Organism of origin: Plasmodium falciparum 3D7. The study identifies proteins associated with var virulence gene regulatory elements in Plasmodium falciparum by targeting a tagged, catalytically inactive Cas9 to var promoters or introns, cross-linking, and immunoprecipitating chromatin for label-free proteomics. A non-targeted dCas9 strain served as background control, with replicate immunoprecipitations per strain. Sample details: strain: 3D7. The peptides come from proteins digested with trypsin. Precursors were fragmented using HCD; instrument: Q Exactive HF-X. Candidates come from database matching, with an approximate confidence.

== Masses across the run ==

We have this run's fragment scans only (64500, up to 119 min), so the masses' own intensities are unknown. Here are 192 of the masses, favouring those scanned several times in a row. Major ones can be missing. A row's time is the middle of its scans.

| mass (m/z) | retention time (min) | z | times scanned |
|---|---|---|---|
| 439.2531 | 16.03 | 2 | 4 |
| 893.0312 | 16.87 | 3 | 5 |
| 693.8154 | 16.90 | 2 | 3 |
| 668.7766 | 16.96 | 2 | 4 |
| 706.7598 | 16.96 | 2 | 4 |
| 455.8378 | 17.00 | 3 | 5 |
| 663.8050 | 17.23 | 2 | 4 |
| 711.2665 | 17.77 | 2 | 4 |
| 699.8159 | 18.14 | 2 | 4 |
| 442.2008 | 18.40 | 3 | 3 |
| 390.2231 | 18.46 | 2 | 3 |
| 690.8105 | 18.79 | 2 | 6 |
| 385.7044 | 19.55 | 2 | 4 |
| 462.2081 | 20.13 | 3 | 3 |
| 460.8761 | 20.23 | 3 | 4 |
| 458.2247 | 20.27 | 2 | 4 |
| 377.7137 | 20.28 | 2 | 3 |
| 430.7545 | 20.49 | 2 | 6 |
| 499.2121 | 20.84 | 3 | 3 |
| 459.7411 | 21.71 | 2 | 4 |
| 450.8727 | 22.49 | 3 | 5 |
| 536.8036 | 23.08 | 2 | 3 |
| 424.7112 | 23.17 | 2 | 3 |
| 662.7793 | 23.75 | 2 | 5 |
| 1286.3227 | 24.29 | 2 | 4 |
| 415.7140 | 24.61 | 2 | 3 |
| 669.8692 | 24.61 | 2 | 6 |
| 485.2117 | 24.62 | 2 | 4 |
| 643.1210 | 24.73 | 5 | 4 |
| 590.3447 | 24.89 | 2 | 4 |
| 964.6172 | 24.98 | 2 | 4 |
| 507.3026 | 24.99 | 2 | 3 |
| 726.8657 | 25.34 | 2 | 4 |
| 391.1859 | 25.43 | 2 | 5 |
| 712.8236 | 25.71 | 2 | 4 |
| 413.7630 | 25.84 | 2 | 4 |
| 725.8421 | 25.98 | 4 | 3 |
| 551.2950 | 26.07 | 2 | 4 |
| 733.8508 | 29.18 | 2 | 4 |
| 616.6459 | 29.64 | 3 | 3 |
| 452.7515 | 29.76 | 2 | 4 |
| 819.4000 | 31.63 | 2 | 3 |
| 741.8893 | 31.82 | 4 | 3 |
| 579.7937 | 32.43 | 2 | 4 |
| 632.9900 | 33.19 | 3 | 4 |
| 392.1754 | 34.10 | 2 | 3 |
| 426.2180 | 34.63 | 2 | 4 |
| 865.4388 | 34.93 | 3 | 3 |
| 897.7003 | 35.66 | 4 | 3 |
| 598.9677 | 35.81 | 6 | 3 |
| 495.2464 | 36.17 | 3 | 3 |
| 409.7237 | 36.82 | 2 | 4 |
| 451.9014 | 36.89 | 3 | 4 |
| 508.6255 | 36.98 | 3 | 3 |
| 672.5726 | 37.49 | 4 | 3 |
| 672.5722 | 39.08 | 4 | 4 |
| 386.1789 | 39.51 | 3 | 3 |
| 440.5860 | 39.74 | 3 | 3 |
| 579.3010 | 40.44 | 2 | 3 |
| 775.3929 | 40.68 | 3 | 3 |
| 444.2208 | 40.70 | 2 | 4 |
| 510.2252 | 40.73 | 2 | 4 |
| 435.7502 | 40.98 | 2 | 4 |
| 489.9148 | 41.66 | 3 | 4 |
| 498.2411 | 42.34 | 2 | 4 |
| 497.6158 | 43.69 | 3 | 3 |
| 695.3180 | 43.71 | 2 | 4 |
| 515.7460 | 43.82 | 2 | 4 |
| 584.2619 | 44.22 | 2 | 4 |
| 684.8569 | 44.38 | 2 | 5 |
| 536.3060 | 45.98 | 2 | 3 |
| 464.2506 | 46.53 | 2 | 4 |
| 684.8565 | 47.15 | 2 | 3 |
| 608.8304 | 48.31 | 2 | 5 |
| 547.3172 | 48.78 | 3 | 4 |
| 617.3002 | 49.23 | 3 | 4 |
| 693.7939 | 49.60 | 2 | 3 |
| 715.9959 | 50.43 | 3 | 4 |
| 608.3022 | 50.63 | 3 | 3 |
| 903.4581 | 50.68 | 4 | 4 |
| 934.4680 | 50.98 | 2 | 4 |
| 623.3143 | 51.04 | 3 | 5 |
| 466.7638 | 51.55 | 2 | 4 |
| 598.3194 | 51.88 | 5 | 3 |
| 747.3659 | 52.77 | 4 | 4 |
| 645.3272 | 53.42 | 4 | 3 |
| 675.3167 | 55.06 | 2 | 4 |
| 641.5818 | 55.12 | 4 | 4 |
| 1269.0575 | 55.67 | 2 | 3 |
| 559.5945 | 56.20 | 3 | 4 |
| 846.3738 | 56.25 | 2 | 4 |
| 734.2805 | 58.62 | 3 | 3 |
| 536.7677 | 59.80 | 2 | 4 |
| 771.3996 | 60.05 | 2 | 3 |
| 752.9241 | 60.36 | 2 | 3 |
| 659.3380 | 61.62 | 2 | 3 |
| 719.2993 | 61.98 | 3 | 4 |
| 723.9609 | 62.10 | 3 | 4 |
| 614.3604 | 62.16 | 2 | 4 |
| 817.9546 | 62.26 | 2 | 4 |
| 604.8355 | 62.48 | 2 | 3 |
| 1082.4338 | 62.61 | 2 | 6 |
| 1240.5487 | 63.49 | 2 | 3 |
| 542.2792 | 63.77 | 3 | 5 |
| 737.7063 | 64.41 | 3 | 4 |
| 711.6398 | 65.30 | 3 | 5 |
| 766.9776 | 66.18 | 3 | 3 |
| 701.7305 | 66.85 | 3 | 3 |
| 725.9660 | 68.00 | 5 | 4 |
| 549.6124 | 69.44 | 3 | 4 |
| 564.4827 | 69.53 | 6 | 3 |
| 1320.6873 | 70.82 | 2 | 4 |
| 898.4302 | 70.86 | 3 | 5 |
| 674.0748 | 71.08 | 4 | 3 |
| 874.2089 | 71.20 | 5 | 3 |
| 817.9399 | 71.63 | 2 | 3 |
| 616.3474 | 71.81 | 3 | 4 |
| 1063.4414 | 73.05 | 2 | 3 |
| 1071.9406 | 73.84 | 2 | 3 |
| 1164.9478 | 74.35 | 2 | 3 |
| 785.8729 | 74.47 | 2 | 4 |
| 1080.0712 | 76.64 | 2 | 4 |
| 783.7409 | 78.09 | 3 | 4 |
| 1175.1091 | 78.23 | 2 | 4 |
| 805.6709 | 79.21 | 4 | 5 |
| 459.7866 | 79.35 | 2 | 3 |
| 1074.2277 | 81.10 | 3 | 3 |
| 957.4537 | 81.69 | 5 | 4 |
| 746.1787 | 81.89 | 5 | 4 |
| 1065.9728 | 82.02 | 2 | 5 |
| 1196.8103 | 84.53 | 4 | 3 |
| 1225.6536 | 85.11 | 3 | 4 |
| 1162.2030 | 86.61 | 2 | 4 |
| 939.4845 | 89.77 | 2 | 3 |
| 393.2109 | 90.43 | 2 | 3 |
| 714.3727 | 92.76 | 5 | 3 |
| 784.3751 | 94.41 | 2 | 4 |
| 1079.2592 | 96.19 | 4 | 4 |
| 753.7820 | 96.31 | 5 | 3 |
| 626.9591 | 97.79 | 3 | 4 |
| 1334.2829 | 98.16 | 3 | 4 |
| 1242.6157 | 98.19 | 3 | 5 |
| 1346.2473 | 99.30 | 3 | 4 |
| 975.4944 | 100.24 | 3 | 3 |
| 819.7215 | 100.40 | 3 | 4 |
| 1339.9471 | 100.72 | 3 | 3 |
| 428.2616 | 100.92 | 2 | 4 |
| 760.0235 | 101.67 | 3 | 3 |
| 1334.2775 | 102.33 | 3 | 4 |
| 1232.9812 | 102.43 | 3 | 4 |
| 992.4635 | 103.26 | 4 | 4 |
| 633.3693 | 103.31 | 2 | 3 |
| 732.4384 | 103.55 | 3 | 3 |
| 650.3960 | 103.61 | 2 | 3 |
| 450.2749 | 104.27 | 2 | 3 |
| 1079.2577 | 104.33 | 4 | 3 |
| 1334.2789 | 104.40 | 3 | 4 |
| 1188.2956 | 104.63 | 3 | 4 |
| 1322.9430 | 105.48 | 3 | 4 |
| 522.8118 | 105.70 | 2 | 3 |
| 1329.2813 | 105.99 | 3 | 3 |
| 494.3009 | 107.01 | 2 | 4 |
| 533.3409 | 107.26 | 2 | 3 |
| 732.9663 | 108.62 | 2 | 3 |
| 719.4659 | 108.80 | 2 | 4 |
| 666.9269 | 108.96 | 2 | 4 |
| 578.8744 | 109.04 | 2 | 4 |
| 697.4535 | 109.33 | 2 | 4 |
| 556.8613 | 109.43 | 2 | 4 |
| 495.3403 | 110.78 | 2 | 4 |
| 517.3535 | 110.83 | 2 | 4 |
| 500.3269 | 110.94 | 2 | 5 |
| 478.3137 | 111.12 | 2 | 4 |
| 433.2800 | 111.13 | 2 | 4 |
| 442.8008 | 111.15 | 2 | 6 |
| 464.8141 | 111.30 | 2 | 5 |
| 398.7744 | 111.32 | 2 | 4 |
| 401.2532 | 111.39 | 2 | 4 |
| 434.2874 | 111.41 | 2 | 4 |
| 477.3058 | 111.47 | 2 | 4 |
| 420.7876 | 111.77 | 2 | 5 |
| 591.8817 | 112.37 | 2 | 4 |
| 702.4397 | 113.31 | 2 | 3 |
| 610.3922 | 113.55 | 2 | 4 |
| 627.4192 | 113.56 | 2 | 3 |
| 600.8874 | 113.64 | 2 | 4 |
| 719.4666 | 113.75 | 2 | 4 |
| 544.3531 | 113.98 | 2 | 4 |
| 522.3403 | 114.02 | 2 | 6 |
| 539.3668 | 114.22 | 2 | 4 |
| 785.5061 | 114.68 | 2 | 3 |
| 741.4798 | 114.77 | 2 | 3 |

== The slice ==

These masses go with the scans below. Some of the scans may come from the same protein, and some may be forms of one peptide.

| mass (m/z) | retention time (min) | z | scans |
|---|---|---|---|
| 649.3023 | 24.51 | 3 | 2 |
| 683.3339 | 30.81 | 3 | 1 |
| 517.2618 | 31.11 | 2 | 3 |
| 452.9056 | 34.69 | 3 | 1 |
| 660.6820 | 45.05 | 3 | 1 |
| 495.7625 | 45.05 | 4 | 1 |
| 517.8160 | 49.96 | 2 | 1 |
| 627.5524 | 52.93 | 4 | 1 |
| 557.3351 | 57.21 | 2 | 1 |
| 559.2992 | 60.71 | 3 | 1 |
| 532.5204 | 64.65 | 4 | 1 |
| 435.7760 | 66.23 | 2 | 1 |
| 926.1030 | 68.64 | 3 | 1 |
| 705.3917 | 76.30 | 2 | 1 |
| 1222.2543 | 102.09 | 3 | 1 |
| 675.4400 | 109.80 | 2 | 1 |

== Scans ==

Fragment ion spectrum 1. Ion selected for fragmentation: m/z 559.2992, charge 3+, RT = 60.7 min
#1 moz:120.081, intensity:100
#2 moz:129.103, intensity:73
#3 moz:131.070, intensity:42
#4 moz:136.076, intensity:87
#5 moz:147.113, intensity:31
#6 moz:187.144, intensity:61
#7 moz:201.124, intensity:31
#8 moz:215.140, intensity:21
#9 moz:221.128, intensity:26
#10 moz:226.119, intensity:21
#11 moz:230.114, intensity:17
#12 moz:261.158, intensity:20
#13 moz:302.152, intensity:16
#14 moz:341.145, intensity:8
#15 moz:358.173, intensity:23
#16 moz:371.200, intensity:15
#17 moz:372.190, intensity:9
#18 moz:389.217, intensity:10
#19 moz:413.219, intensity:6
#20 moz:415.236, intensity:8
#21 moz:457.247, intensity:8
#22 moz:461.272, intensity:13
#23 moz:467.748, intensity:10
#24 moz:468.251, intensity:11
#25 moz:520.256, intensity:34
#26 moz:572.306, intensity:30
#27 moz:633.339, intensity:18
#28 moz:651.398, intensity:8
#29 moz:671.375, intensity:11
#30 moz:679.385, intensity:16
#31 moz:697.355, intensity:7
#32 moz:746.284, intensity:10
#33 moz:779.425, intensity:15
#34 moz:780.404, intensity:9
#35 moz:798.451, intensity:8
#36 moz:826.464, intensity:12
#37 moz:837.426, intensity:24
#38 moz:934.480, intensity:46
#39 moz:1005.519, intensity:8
Top hit: TITQQVAPGFIMQNK
Confidence in the match: 99%
What each peak is:
- 120.081: Imm-F
- 129.103: y1-H2O
- 187.144: a2
- 934.480: y8
- 520.256: y4
- 147.113: y1
- 572.306: b5
- 837.426: y7
- 358.173: int TQQ
- 215.140: b2
- 226.119: int APG
- 261.158: y2
- 633.339: y5
- 230.114: int TQ
- 302.152: int PGF
- 671.375: b6
- 468.251: y8(2+)+i
- 389.217: y3
- 467.748: y8(2+)
- 372.190: y3-NH3
- 780.404: y6
- 1005.519: y9
- 415.236: int PGFI

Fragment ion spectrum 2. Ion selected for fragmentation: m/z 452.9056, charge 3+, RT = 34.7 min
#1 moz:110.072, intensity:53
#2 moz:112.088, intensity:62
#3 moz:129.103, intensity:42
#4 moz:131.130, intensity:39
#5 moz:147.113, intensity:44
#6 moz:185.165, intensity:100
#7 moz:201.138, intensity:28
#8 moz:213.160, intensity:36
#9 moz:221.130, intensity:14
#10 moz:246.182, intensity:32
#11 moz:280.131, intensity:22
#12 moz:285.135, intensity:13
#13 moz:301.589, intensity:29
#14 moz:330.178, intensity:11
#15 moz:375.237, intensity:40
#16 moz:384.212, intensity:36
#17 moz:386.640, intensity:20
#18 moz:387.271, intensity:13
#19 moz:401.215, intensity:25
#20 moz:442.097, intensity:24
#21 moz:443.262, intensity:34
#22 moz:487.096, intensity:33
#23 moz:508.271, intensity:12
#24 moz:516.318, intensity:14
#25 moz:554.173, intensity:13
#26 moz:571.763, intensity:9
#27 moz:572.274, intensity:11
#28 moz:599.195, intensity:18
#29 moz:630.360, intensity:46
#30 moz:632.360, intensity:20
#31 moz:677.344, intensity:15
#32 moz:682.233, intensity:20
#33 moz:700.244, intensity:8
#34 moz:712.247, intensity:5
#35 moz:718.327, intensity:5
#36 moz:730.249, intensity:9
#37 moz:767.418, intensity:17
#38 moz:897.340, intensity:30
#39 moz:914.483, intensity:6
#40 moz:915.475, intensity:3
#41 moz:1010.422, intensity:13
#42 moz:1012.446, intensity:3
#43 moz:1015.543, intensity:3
Top hit: QNVTFHNEVLR
Confidence in the match: 99%
What each peak is:
- 112.088: Imm-R-NH3
- 110.072: Imm-H
- 630.360: y5
- 384.212: y6(2+)
- 767.418: y6
- 516.318: y4
- 387.271: y3
- 508.271: y8(2+)
- 572.274: b5-H2O
- 914.483: y7
- 1015.543: y8

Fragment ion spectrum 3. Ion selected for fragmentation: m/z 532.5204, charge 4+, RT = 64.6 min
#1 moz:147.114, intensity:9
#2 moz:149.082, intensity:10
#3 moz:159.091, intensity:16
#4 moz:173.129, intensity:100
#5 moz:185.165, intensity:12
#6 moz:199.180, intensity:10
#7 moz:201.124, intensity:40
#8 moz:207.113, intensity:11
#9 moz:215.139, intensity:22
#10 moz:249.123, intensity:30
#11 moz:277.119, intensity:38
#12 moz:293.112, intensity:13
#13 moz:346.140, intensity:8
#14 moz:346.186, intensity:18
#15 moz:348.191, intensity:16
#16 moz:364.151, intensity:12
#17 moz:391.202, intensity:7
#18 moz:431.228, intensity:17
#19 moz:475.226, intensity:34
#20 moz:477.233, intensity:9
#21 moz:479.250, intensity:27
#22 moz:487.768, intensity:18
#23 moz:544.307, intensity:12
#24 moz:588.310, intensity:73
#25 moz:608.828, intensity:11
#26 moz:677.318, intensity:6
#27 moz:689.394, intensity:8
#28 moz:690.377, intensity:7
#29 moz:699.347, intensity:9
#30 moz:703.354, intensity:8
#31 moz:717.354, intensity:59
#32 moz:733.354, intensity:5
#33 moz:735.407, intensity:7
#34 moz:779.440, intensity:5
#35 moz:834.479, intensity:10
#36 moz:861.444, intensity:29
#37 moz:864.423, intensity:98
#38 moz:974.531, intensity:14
Top hit: FSEIAEAYEILGDEEKRK
Confidence in the match: 98%
What each peak is:
- 717.354: y12-NH3(2+)
- 861.444: y7
- 479.250: y8-NH3(2+)
- 487.768: y8(2+)
- 431.228: y7(2+)
- 974.531: y8
- 544.307: y9(2+)
- 364.151: b3
- 608.828: y10(2+)
- 207.113: a2
- 147.114: y1
- 477.233: b4
- 346.140: b3-H2O
- 689.394: y5
- 677.318: b6

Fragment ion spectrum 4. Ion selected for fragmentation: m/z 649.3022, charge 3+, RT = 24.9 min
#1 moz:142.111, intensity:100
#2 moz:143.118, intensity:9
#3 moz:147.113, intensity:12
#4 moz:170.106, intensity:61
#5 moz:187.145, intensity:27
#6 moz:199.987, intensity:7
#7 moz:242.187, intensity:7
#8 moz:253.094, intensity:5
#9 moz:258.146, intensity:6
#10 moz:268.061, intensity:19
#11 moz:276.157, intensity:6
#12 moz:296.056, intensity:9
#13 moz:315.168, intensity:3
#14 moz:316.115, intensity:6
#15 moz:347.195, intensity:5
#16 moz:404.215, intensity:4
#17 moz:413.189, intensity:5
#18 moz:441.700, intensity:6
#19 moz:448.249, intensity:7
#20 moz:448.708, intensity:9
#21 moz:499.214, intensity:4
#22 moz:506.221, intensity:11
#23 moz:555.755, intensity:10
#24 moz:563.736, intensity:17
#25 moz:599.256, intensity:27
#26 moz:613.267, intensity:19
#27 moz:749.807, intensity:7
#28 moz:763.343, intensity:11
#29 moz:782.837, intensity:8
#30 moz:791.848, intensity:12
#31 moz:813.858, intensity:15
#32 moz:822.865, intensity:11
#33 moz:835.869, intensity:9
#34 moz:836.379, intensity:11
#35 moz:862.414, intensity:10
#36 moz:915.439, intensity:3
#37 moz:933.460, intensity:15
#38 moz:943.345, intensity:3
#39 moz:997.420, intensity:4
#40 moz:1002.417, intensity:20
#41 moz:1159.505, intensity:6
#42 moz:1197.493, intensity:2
Top hit: unknown

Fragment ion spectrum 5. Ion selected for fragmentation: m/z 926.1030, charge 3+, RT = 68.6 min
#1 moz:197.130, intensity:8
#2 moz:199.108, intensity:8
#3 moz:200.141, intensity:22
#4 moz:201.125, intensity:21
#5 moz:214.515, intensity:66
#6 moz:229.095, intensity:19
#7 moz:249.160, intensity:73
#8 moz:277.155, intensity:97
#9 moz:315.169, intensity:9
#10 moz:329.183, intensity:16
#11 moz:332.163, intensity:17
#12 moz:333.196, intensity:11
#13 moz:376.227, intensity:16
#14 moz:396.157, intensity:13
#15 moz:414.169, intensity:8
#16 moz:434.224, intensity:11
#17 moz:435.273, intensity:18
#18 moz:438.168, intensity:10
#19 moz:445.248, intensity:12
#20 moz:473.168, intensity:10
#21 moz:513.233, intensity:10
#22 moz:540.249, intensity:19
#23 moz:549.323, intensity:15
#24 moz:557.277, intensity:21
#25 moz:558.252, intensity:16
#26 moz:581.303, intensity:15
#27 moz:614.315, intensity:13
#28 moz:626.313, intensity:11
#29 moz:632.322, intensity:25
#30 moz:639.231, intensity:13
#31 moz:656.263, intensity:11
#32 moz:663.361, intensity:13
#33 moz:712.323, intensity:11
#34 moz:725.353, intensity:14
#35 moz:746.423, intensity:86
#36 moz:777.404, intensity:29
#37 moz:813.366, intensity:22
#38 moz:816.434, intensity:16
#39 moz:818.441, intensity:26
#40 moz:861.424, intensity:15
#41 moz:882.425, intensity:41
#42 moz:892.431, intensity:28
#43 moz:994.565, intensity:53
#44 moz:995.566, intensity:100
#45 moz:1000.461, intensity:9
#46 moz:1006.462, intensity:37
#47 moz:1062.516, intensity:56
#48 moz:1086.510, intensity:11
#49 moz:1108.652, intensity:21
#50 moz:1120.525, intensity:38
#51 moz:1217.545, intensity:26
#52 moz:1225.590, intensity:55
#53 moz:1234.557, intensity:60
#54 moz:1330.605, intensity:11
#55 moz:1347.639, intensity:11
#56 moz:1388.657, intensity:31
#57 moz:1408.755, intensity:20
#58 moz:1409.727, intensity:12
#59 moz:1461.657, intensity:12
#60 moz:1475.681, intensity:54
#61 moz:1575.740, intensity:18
Top hit: SINNEDSLINTNNLNNNDNNNFLR
Confidence in the match: 99%
What each peak is:
- 1234.557: y10
- 1120.525: y9
- 1006.462: y8
- 1388.657: parent(2+)
- 777.404: y6
- 892.431: y7
- 1217.545: y10-NH3
- 201.125: b2
- 540.249: b5-H2O
- 435.273: y3
- 1575.740: y13
- 329.183: int INT
- 558.252: b5
- 549.323: y4
- 663.361: y5
- 1461.657: y12
- 1330.605: y11-NH3
- 656.263: b6-NH3
- 1347.639: y11
- 473.168: int NNED
- 315.169: b3

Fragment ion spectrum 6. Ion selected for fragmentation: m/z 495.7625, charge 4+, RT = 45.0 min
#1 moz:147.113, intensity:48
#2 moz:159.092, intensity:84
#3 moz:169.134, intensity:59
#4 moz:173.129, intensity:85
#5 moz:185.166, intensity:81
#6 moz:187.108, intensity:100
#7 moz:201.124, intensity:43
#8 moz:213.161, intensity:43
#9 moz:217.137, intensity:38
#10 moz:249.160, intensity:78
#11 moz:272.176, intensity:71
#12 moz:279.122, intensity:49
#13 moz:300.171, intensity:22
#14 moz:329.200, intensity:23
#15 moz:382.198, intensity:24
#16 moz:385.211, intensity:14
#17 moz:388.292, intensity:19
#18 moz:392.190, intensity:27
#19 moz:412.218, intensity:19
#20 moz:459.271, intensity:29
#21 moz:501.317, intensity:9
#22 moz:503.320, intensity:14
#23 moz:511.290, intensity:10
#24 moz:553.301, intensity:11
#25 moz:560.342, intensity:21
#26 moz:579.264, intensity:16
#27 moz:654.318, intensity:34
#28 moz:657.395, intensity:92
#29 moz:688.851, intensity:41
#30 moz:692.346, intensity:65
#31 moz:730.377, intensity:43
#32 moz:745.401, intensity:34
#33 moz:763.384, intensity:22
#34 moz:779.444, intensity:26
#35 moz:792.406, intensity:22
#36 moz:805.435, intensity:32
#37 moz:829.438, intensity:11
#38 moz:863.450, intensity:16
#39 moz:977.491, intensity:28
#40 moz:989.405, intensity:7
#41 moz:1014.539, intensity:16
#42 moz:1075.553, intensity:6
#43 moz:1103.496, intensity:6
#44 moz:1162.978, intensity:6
Top hit: LYDVLGVDKNASSDDIKK
Confidence in the match: 99%
What each peak is:
- 249.160: a2
- 147.113: y1
- 688.851: y13(2+)
- 745.401: y14(2+)
- 977.491: y9
- 792.406: y7
- 388.292: y3
- 863.450: y8
- 503.320: y4
- 385.211: int DVLG
- 553.301: y10(2+)

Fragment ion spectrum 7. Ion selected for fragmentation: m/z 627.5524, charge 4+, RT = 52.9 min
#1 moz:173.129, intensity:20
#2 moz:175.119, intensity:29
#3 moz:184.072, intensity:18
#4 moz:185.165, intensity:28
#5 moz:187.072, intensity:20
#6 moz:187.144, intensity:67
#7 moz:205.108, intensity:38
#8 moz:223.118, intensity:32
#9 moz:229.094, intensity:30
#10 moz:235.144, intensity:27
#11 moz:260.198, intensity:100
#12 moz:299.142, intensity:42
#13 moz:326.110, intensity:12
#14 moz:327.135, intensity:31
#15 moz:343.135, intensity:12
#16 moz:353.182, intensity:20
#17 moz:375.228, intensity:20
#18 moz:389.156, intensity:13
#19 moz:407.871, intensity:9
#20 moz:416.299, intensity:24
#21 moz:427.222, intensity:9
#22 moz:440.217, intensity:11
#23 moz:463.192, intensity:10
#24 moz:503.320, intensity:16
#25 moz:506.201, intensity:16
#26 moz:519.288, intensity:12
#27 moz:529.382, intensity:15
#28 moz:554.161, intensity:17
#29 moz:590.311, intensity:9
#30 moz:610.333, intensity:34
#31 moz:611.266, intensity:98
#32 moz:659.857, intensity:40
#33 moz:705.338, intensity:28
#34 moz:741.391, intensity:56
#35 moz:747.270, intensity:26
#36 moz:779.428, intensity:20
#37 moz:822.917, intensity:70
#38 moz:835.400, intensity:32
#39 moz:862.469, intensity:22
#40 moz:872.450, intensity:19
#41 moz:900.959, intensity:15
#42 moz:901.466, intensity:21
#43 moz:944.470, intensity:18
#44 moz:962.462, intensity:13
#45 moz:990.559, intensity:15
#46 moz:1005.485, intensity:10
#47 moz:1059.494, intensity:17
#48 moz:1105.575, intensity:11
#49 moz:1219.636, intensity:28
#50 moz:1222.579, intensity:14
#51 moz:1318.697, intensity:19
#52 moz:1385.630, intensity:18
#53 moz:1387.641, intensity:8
Top hit: NNNYNSGVYYVNDKDMLKDIK
Confidence in the match: 99%
What each peak is:
- 260.198: y2
- 822.917: y13(2+)
- 741.391: y12(2+)
- 299.142: int YY-CO
- 659.857: y11(2+)
- 610.333: y10(2+)
- 327.135: int YY
- 229.094: b2
- 1219.636: y10
- 747.270: b7-NH3
- 862.469: y7
- 901.466: y15(2+)+i
- 375.228: y3
- 1318.697: y11
- 872.450: y14(2+)
- 944.470: y16(2+)
- 503.320: y4
- 506.201: b4
- 900.959: y15(2+)
- 990.559: y8
- 326.110: b3-NH3
- 343.135: b3
- 1105.575: y9

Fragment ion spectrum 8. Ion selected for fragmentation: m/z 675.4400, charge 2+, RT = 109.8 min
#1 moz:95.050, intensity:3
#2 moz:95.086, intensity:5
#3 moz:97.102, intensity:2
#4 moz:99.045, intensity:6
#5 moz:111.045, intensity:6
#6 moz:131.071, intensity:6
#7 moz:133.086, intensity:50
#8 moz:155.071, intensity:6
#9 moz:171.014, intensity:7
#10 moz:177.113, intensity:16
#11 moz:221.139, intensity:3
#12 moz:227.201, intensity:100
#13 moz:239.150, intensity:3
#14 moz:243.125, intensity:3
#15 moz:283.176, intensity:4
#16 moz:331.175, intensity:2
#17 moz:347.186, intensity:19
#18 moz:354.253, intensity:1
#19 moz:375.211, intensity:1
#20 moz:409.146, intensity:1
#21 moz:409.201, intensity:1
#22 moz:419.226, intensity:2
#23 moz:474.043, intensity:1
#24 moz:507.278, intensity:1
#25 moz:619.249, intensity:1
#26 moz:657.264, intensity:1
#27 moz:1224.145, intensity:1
Top hit: no reliable match

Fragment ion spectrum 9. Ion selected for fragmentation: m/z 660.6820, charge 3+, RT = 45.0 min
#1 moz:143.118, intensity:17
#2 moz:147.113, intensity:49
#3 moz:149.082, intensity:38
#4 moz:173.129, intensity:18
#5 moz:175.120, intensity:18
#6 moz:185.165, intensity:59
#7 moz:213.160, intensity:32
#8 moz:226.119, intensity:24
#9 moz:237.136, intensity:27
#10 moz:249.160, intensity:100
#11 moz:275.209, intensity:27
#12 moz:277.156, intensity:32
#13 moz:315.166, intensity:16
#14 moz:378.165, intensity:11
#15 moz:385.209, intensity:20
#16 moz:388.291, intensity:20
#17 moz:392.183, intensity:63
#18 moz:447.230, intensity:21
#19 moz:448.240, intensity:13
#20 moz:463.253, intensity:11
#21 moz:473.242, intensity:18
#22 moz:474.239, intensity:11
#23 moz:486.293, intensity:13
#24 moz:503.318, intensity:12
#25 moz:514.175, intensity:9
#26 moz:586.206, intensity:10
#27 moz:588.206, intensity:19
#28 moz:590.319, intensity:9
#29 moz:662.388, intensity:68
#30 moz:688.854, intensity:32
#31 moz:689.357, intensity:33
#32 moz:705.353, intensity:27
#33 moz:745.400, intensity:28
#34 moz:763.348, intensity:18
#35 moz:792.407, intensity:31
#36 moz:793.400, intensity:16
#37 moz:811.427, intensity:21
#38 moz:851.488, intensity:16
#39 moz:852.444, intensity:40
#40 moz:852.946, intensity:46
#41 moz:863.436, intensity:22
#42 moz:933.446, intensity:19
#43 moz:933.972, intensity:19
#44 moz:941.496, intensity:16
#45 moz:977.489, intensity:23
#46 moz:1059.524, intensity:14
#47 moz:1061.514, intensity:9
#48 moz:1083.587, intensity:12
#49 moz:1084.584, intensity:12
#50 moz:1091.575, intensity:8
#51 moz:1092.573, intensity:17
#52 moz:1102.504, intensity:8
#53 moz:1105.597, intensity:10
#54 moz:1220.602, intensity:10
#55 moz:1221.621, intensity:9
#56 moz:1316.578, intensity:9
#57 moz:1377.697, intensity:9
The same neutral mass as scan 6, at another charge and at about the same time. Shared peaks include that scan's y1, y3, y4, y7, y8, y9, y13(2+) and y14(2+).
Top hit: LYDVLGVDKNASSDDIKK
Confidence in the match: 99%
What each peak is:
- 249.160: a2
- 392.183: b3
- 185.165: int VL-CO
- 147.113: y1
- 852.946: y16(2+)+i
- 852.444: y16(2+)
- 689.357: y13(2+)+i
- 277.156: b2
- 213.160: int VL
- 688.854: y13(2+)
- 792.407: y7
- 745.400: y14(2+)
- 275.209: y2
- 977.489: y9
- 863.436: y8
- 388.291: y3
- 385.209: int DVLG
- 933.972: y17(2+)
- 473.242: b4-H2O
- 486.293: y4-NH3
- 503.318: y4
- 378.165: int YDV
- 1105.597: y10
- 1220.602: y11

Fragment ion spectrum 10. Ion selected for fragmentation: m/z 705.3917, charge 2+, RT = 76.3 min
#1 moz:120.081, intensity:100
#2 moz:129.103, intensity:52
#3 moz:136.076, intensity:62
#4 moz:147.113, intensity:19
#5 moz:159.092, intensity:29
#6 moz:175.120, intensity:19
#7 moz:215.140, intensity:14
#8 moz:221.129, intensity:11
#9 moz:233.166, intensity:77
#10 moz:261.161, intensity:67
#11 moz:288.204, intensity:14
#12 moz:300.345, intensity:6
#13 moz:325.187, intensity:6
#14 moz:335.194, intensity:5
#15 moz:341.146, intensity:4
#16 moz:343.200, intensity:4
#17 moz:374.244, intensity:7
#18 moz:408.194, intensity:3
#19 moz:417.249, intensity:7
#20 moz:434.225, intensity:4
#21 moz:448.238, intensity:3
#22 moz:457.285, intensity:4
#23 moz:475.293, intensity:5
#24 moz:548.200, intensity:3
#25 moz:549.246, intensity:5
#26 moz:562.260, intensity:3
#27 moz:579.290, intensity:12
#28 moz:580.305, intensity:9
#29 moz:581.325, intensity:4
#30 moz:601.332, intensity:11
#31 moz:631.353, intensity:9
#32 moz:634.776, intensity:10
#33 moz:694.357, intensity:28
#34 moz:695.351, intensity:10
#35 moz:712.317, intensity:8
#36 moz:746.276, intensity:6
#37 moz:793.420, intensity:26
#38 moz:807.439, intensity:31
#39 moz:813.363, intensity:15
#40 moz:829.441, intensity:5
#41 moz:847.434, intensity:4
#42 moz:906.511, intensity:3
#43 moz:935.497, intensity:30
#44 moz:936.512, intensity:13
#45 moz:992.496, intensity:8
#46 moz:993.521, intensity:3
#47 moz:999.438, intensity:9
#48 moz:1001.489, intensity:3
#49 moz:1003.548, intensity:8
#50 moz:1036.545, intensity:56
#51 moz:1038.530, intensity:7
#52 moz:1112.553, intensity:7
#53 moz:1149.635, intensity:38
Top hit: FLLTQINYELR
Confidence in the match: 99%
What each peak is:
- 120.081: Imm-F
- 233.166: a2
- 261.161: b2
- 136.076: Imm-Y
- 1036.545: y8
- 1149.635: y9
- 807.439: y6
- 935.497: y7
- 694.357: y5
- 175.120: y1
- 215.140: int LT
- 288.204: y2
- 580.305: y4
- 417.249: y3
- 374.244: b3
- 325.187: int LTQ-H2O
- 475.293: b4
- 457.285: b4-H2O
- 343.200: int LTQ

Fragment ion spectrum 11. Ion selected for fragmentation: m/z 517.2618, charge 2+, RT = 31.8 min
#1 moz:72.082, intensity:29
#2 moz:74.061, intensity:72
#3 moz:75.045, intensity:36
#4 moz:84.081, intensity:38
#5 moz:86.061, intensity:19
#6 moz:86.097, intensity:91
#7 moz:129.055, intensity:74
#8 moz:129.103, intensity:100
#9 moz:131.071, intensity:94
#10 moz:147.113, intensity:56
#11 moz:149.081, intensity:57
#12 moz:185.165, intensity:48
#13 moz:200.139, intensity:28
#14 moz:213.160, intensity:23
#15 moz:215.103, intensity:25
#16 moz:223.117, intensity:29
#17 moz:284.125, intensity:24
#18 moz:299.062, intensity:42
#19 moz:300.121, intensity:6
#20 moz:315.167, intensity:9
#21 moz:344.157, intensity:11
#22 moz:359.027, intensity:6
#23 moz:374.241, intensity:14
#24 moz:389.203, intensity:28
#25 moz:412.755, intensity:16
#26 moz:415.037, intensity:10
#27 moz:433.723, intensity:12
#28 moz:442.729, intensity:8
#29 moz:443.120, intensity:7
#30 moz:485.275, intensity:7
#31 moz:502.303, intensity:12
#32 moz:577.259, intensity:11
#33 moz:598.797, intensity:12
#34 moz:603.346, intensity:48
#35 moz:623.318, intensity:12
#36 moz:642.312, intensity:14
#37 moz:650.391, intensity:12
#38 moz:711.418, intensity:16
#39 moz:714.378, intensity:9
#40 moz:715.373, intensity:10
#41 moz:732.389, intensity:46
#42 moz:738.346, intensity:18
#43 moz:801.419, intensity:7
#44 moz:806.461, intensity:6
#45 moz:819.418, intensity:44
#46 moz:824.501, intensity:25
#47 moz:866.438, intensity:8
Top hit: [Acetyl]-ATSETQNIK
Confidence in the match: 99%
What each peak is:
- 129.103: y1-H2O
- 86.097: Imm-L/I
- 74.061: Imm-T
- 147.113: y1
- 603.346: y5
- 732.389: y6
- 819.418: y7
- 84.081: Imm-K-NH3
- 215.103: b2
- 284.125: b3-H2O
- 86.061: a1
- 374.241: y3
- 502.303: y4
- 344.157: int TQN
- 715.373: y6-NH3
- 714.378: y6-H2O
- 801.419: y7-H2O
- 485.275: y4-NH3

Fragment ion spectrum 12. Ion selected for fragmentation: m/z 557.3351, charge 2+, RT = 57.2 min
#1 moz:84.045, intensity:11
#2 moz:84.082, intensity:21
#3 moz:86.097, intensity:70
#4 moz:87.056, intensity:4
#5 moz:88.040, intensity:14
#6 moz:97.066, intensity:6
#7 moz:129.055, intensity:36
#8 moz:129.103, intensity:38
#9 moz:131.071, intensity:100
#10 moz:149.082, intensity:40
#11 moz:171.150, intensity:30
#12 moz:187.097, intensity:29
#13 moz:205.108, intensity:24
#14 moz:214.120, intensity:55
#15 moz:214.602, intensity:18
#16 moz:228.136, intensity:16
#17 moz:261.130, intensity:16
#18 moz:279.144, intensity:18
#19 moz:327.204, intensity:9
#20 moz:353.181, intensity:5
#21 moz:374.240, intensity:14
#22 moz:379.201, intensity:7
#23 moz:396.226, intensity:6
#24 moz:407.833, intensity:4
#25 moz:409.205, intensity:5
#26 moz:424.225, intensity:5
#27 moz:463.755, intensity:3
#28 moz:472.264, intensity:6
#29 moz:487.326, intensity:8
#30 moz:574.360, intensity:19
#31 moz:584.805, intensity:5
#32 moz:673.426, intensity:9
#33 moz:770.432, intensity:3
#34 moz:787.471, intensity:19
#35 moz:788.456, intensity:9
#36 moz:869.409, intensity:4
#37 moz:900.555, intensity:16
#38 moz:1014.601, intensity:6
Top hit: VNLNVSILNK
Confidence in the match: 99%
What each peak is:
- 86.097: Imm-L/I
- 214.120: b2
- 129.103: y1-H2O
- 84.082: Imm-K-NH3
- 787.471: y7
- 574.360: y5
- 900.555: y8
- 374.240: y3
- 327.204: b3
- 673.426: y6
- 487.326: y4
- 1014.601: y9
- 424.225: b4-NH3
- 87.056: Imm-N

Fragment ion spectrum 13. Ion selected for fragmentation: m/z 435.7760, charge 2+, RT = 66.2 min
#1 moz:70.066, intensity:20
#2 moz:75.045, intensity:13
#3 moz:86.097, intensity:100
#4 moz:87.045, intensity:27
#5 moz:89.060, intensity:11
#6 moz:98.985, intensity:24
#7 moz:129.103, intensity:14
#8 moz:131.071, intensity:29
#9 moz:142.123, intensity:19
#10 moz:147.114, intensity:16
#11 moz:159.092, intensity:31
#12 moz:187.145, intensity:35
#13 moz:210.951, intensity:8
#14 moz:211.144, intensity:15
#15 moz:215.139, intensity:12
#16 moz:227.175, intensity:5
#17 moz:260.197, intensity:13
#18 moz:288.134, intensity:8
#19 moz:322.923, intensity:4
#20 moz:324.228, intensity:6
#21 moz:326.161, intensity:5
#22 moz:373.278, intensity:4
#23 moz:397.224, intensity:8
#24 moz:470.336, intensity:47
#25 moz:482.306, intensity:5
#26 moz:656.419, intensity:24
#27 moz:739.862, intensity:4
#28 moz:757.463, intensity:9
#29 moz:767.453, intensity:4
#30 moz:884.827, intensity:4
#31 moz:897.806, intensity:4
Top hit: LTWPLIK
Confidence in the match: 99%
What each peak is:
- 86.097: Imm-L/I
- 470.336: y4
- 187.145: a2
- 159.092: Imm-W
- 656.419: y5
- 70.066: Imm-P
- 147.114: y1
- 211.144: int PL
- 129.103: y1-H2O
- 260.197: y2
- 215.139: b2
- 757.463: y6
- 397.224: int WPL
- 288.134: int TW
- 324.228: int PLI
- 227.175: int LI
- 373.278: y3

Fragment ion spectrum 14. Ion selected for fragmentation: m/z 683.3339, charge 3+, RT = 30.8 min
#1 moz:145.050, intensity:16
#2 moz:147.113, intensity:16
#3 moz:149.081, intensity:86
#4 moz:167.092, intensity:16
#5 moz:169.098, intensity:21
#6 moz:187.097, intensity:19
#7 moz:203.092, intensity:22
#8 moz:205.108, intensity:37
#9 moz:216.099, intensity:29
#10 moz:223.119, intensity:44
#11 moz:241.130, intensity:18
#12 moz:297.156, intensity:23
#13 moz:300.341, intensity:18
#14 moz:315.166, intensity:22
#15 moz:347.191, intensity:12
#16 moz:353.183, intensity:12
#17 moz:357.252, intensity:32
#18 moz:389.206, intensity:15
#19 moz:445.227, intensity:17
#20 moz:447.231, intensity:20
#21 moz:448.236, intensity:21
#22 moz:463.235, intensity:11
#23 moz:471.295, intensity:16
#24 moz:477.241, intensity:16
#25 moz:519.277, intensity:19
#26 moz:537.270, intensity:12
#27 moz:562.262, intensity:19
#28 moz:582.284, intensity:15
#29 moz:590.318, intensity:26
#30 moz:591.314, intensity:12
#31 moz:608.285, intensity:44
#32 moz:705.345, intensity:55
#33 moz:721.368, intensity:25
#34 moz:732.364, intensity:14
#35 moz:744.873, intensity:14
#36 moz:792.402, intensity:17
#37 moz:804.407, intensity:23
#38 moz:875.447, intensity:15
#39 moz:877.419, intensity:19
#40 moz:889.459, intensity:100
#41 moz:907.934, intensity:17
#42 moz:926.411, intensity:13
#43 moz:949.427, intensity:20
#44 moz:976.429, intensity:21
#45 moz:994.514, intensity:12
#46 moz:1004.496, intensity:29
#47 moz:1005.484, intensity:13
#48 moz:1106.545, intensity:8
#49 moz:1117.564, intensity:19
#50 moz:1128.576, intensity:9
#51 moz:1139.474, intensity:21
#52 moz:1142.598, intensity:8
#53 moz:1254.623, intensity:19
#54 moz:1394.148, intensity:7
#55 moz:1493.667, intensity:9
Top hit: TNQTNPHHLDPAIMNSTR as its M+1 isotope
Confidence in the match: 99%
What each peak is:
- 889.459: y8
- 608.285: y5
- 1004.496: y9
- 216.099: b2
- 721.368: y6
- 877.419: b16-H2O(2+)
- 1117.564: y10
- 1254.623: y11
- 445.227: y8(2+)
- 907.934: y16-NH3(2+)
- 792.402: y7
- 477.241: y4
- 744.873: y13(2+)

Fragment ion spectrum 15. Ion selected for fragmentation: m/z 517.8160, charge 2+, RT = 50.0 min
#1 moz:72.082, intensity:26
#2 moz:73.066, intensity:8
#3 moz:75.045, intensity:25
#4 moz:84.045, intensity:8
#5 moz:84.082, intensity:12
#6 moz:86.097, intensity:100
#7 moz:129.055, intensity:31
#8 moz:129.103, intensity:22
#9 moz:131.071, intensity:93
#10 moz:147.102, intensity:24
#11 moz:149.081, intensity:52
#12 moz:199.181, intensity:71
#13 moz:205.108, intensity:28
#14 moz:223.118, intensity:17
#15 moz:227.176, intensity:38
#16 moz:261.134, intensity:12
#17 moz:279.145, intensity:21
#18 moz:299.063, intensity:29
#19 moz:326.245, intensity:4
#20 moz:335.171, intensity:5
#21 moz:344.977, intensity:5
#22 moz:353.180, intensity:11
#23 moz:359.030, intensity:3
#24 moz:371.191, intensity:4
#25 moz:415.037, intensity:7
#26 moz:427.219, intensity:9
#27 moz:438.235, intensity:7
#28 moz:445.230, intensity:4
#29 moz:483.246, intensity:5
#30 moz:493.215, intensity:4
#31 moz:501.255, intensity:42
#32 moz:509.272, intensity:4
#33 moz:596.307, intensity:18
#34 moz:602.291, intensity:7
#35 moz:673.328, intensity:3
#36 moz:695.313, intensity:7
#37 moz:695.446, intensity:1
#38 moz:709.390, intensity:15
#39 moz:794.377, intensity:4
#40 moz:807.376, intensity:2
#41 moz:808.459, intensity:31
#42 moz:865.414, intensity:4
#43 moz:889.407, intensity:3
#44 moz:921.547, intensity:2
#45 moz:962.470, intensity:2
Top hit: LIVISAYQK
Confidence in the match: 99%
What each peak is:
- 86.097: Imm-L/I
- 199.181: a2
- 227.176: b2
- 808.459: y7
- 72.082: Imm-V
- 129.103: y1-H2O
- 596.307: y5
- 709.390: y6
- 84.082: Imm-K-NH3
- 84.045: Imm-Q-NH3
- 438.235: y3
- 509.272: y4
- 326.245: b3
- 921.547: y8

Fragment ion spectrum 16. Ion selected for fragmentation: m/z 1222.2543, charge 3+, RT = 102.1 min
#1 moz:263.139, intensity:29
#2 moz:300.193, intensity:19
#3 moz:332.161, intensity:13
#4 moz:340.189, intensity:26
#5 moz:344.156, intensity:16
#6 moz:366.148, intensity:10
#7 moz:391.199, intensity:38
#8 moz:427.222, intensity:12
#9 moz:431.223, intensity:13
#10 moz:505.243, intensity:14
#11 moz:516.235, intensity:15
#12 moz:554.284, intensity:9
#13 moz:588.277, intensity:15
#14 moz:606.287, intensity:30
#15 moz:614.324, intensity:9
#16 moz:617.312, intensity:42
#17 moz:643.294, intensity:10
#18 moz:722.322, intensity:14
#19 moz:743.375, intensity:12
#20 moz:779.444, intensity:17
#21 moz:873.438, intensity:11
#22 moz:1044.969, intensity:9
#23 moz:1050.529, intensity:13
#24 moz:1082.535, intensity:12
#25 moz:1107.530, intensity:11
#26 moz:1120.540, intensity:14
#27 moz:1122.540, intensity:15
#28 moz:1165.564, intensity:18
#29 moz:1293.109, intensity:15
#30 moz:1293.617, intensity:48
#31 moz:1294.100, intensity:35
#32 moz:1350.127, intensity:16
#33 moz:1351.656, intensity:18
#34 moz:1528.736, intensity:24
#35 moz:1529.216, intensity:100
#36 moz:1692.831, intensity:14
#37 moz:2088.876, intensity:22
Top hit: YVQNTPFNIGDVIIEFESEDSVDKSIQNMSSR as its M+3 isotope
Confidence in the match: 90%
What each peak is:
- 1293.617: y23(2+)+i
- 391.199: b3
- 606.287: b5
- 263.139: b2
- 1528.736: y27(2+)
- 1165.564: y10
- 1351.656: y12
- 344.156: int QNT
- 1293.109: y23(2+)
- 588.277: b5-H2O
- 722.322: y6
- 505.243: b4
- 332.161: y3-NH3
- 1050.529: y9

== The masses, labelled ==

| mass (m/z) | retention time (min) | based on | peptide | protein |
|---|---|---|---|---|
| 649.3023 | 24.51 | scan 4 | unknown | - |
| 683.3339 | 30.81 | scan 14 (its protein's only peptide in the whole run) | TNQTNPHHLDPAIMNSTR as its M+1 isotope | RNA-binding protein, putative (A0A5K1K940) (rests on one peptide) |
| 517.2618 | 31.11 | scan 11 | [Acetyl]-ATSETQNIK | Uncharacterized protein (Q8IHW1) |
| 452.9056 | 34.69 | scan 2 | QNVTFHNEVLR | DnaJ protein, putative (C6KTC7) |
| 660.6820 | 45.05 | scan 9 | LYDVLGVDKNASSDDIKK | DnaJ protein, putative (C6KTC7) |
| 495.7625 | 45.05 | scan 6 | LYDVLGVDKNASSDDIKK | DnaJ protein, putative (C6KTC7) |
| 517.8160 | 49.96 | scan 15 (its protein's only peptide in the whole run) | LIVISAYQK | Ribosome production factor 2 homolog (Q8IJC0) (rests on one peptide) |
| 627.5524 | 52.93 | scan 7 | NNNYNSGVYYVNDKDMLKDIK | Uncharacterized protein (C0H5A5) |
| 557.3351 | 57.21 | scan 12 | VNLNVSILNK | Uncharacterized protein (C0H5A5) |
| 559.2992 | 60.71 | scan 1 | TITQQVAPGFIMQNK | DnaJ protein, putative (C6KTC7) |
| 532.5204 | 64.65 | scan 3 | FSEIAEAYEILGDEEKRK | DnaJ protein, putative (C6KTC7) |
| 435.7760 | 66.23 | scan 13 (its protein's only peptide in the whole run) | LTWPLIK | Bifunctional farnesyl/geranylgeranyl diphosphate synthase (Q8II79) (rests on one peptide) |
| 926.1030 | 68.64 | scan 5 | SINNEDSLINTNNLNNNDNNNFLR | Uncharacterized protein (C0H5A5) |
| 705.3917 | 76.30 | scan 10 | FLLTQINYELR | Proteasome subunit beta (Q8IKC9) |
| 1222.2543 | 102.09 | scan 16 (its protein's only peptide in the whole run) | YVQNTPFNIGDVIIEFESEDSVDKSIQNMSSR as its M+3 isotope | RNA-binding protein, putative (A0A5K1K940) (rests on one peptide) |
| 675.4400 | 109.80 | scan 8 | unknown | - |

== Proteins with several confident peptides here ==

- Scans 1, 2, 3, 6 and 9: 4 peptides of DnaJ protein, putative (PF3D7_0629200, C6KTC7). These scans cover residues 48-65, 88-105, 201-215 and 329-339 of its 380 residues.
- Scans 5, 7 and 12: 3 peptides of Uncharacterized protein (PF3D7_1308000, C0H5A5). These scans cover residues 386-395, 443-466 and 546-566 of its 830 residues.
- Scans 14 and 16: 2 peptides of RNA-binding protein, putative (PF3D7_1326300, A0A5K1K940). These scans cover residues 221-238 and 464-495 of its 527 residues.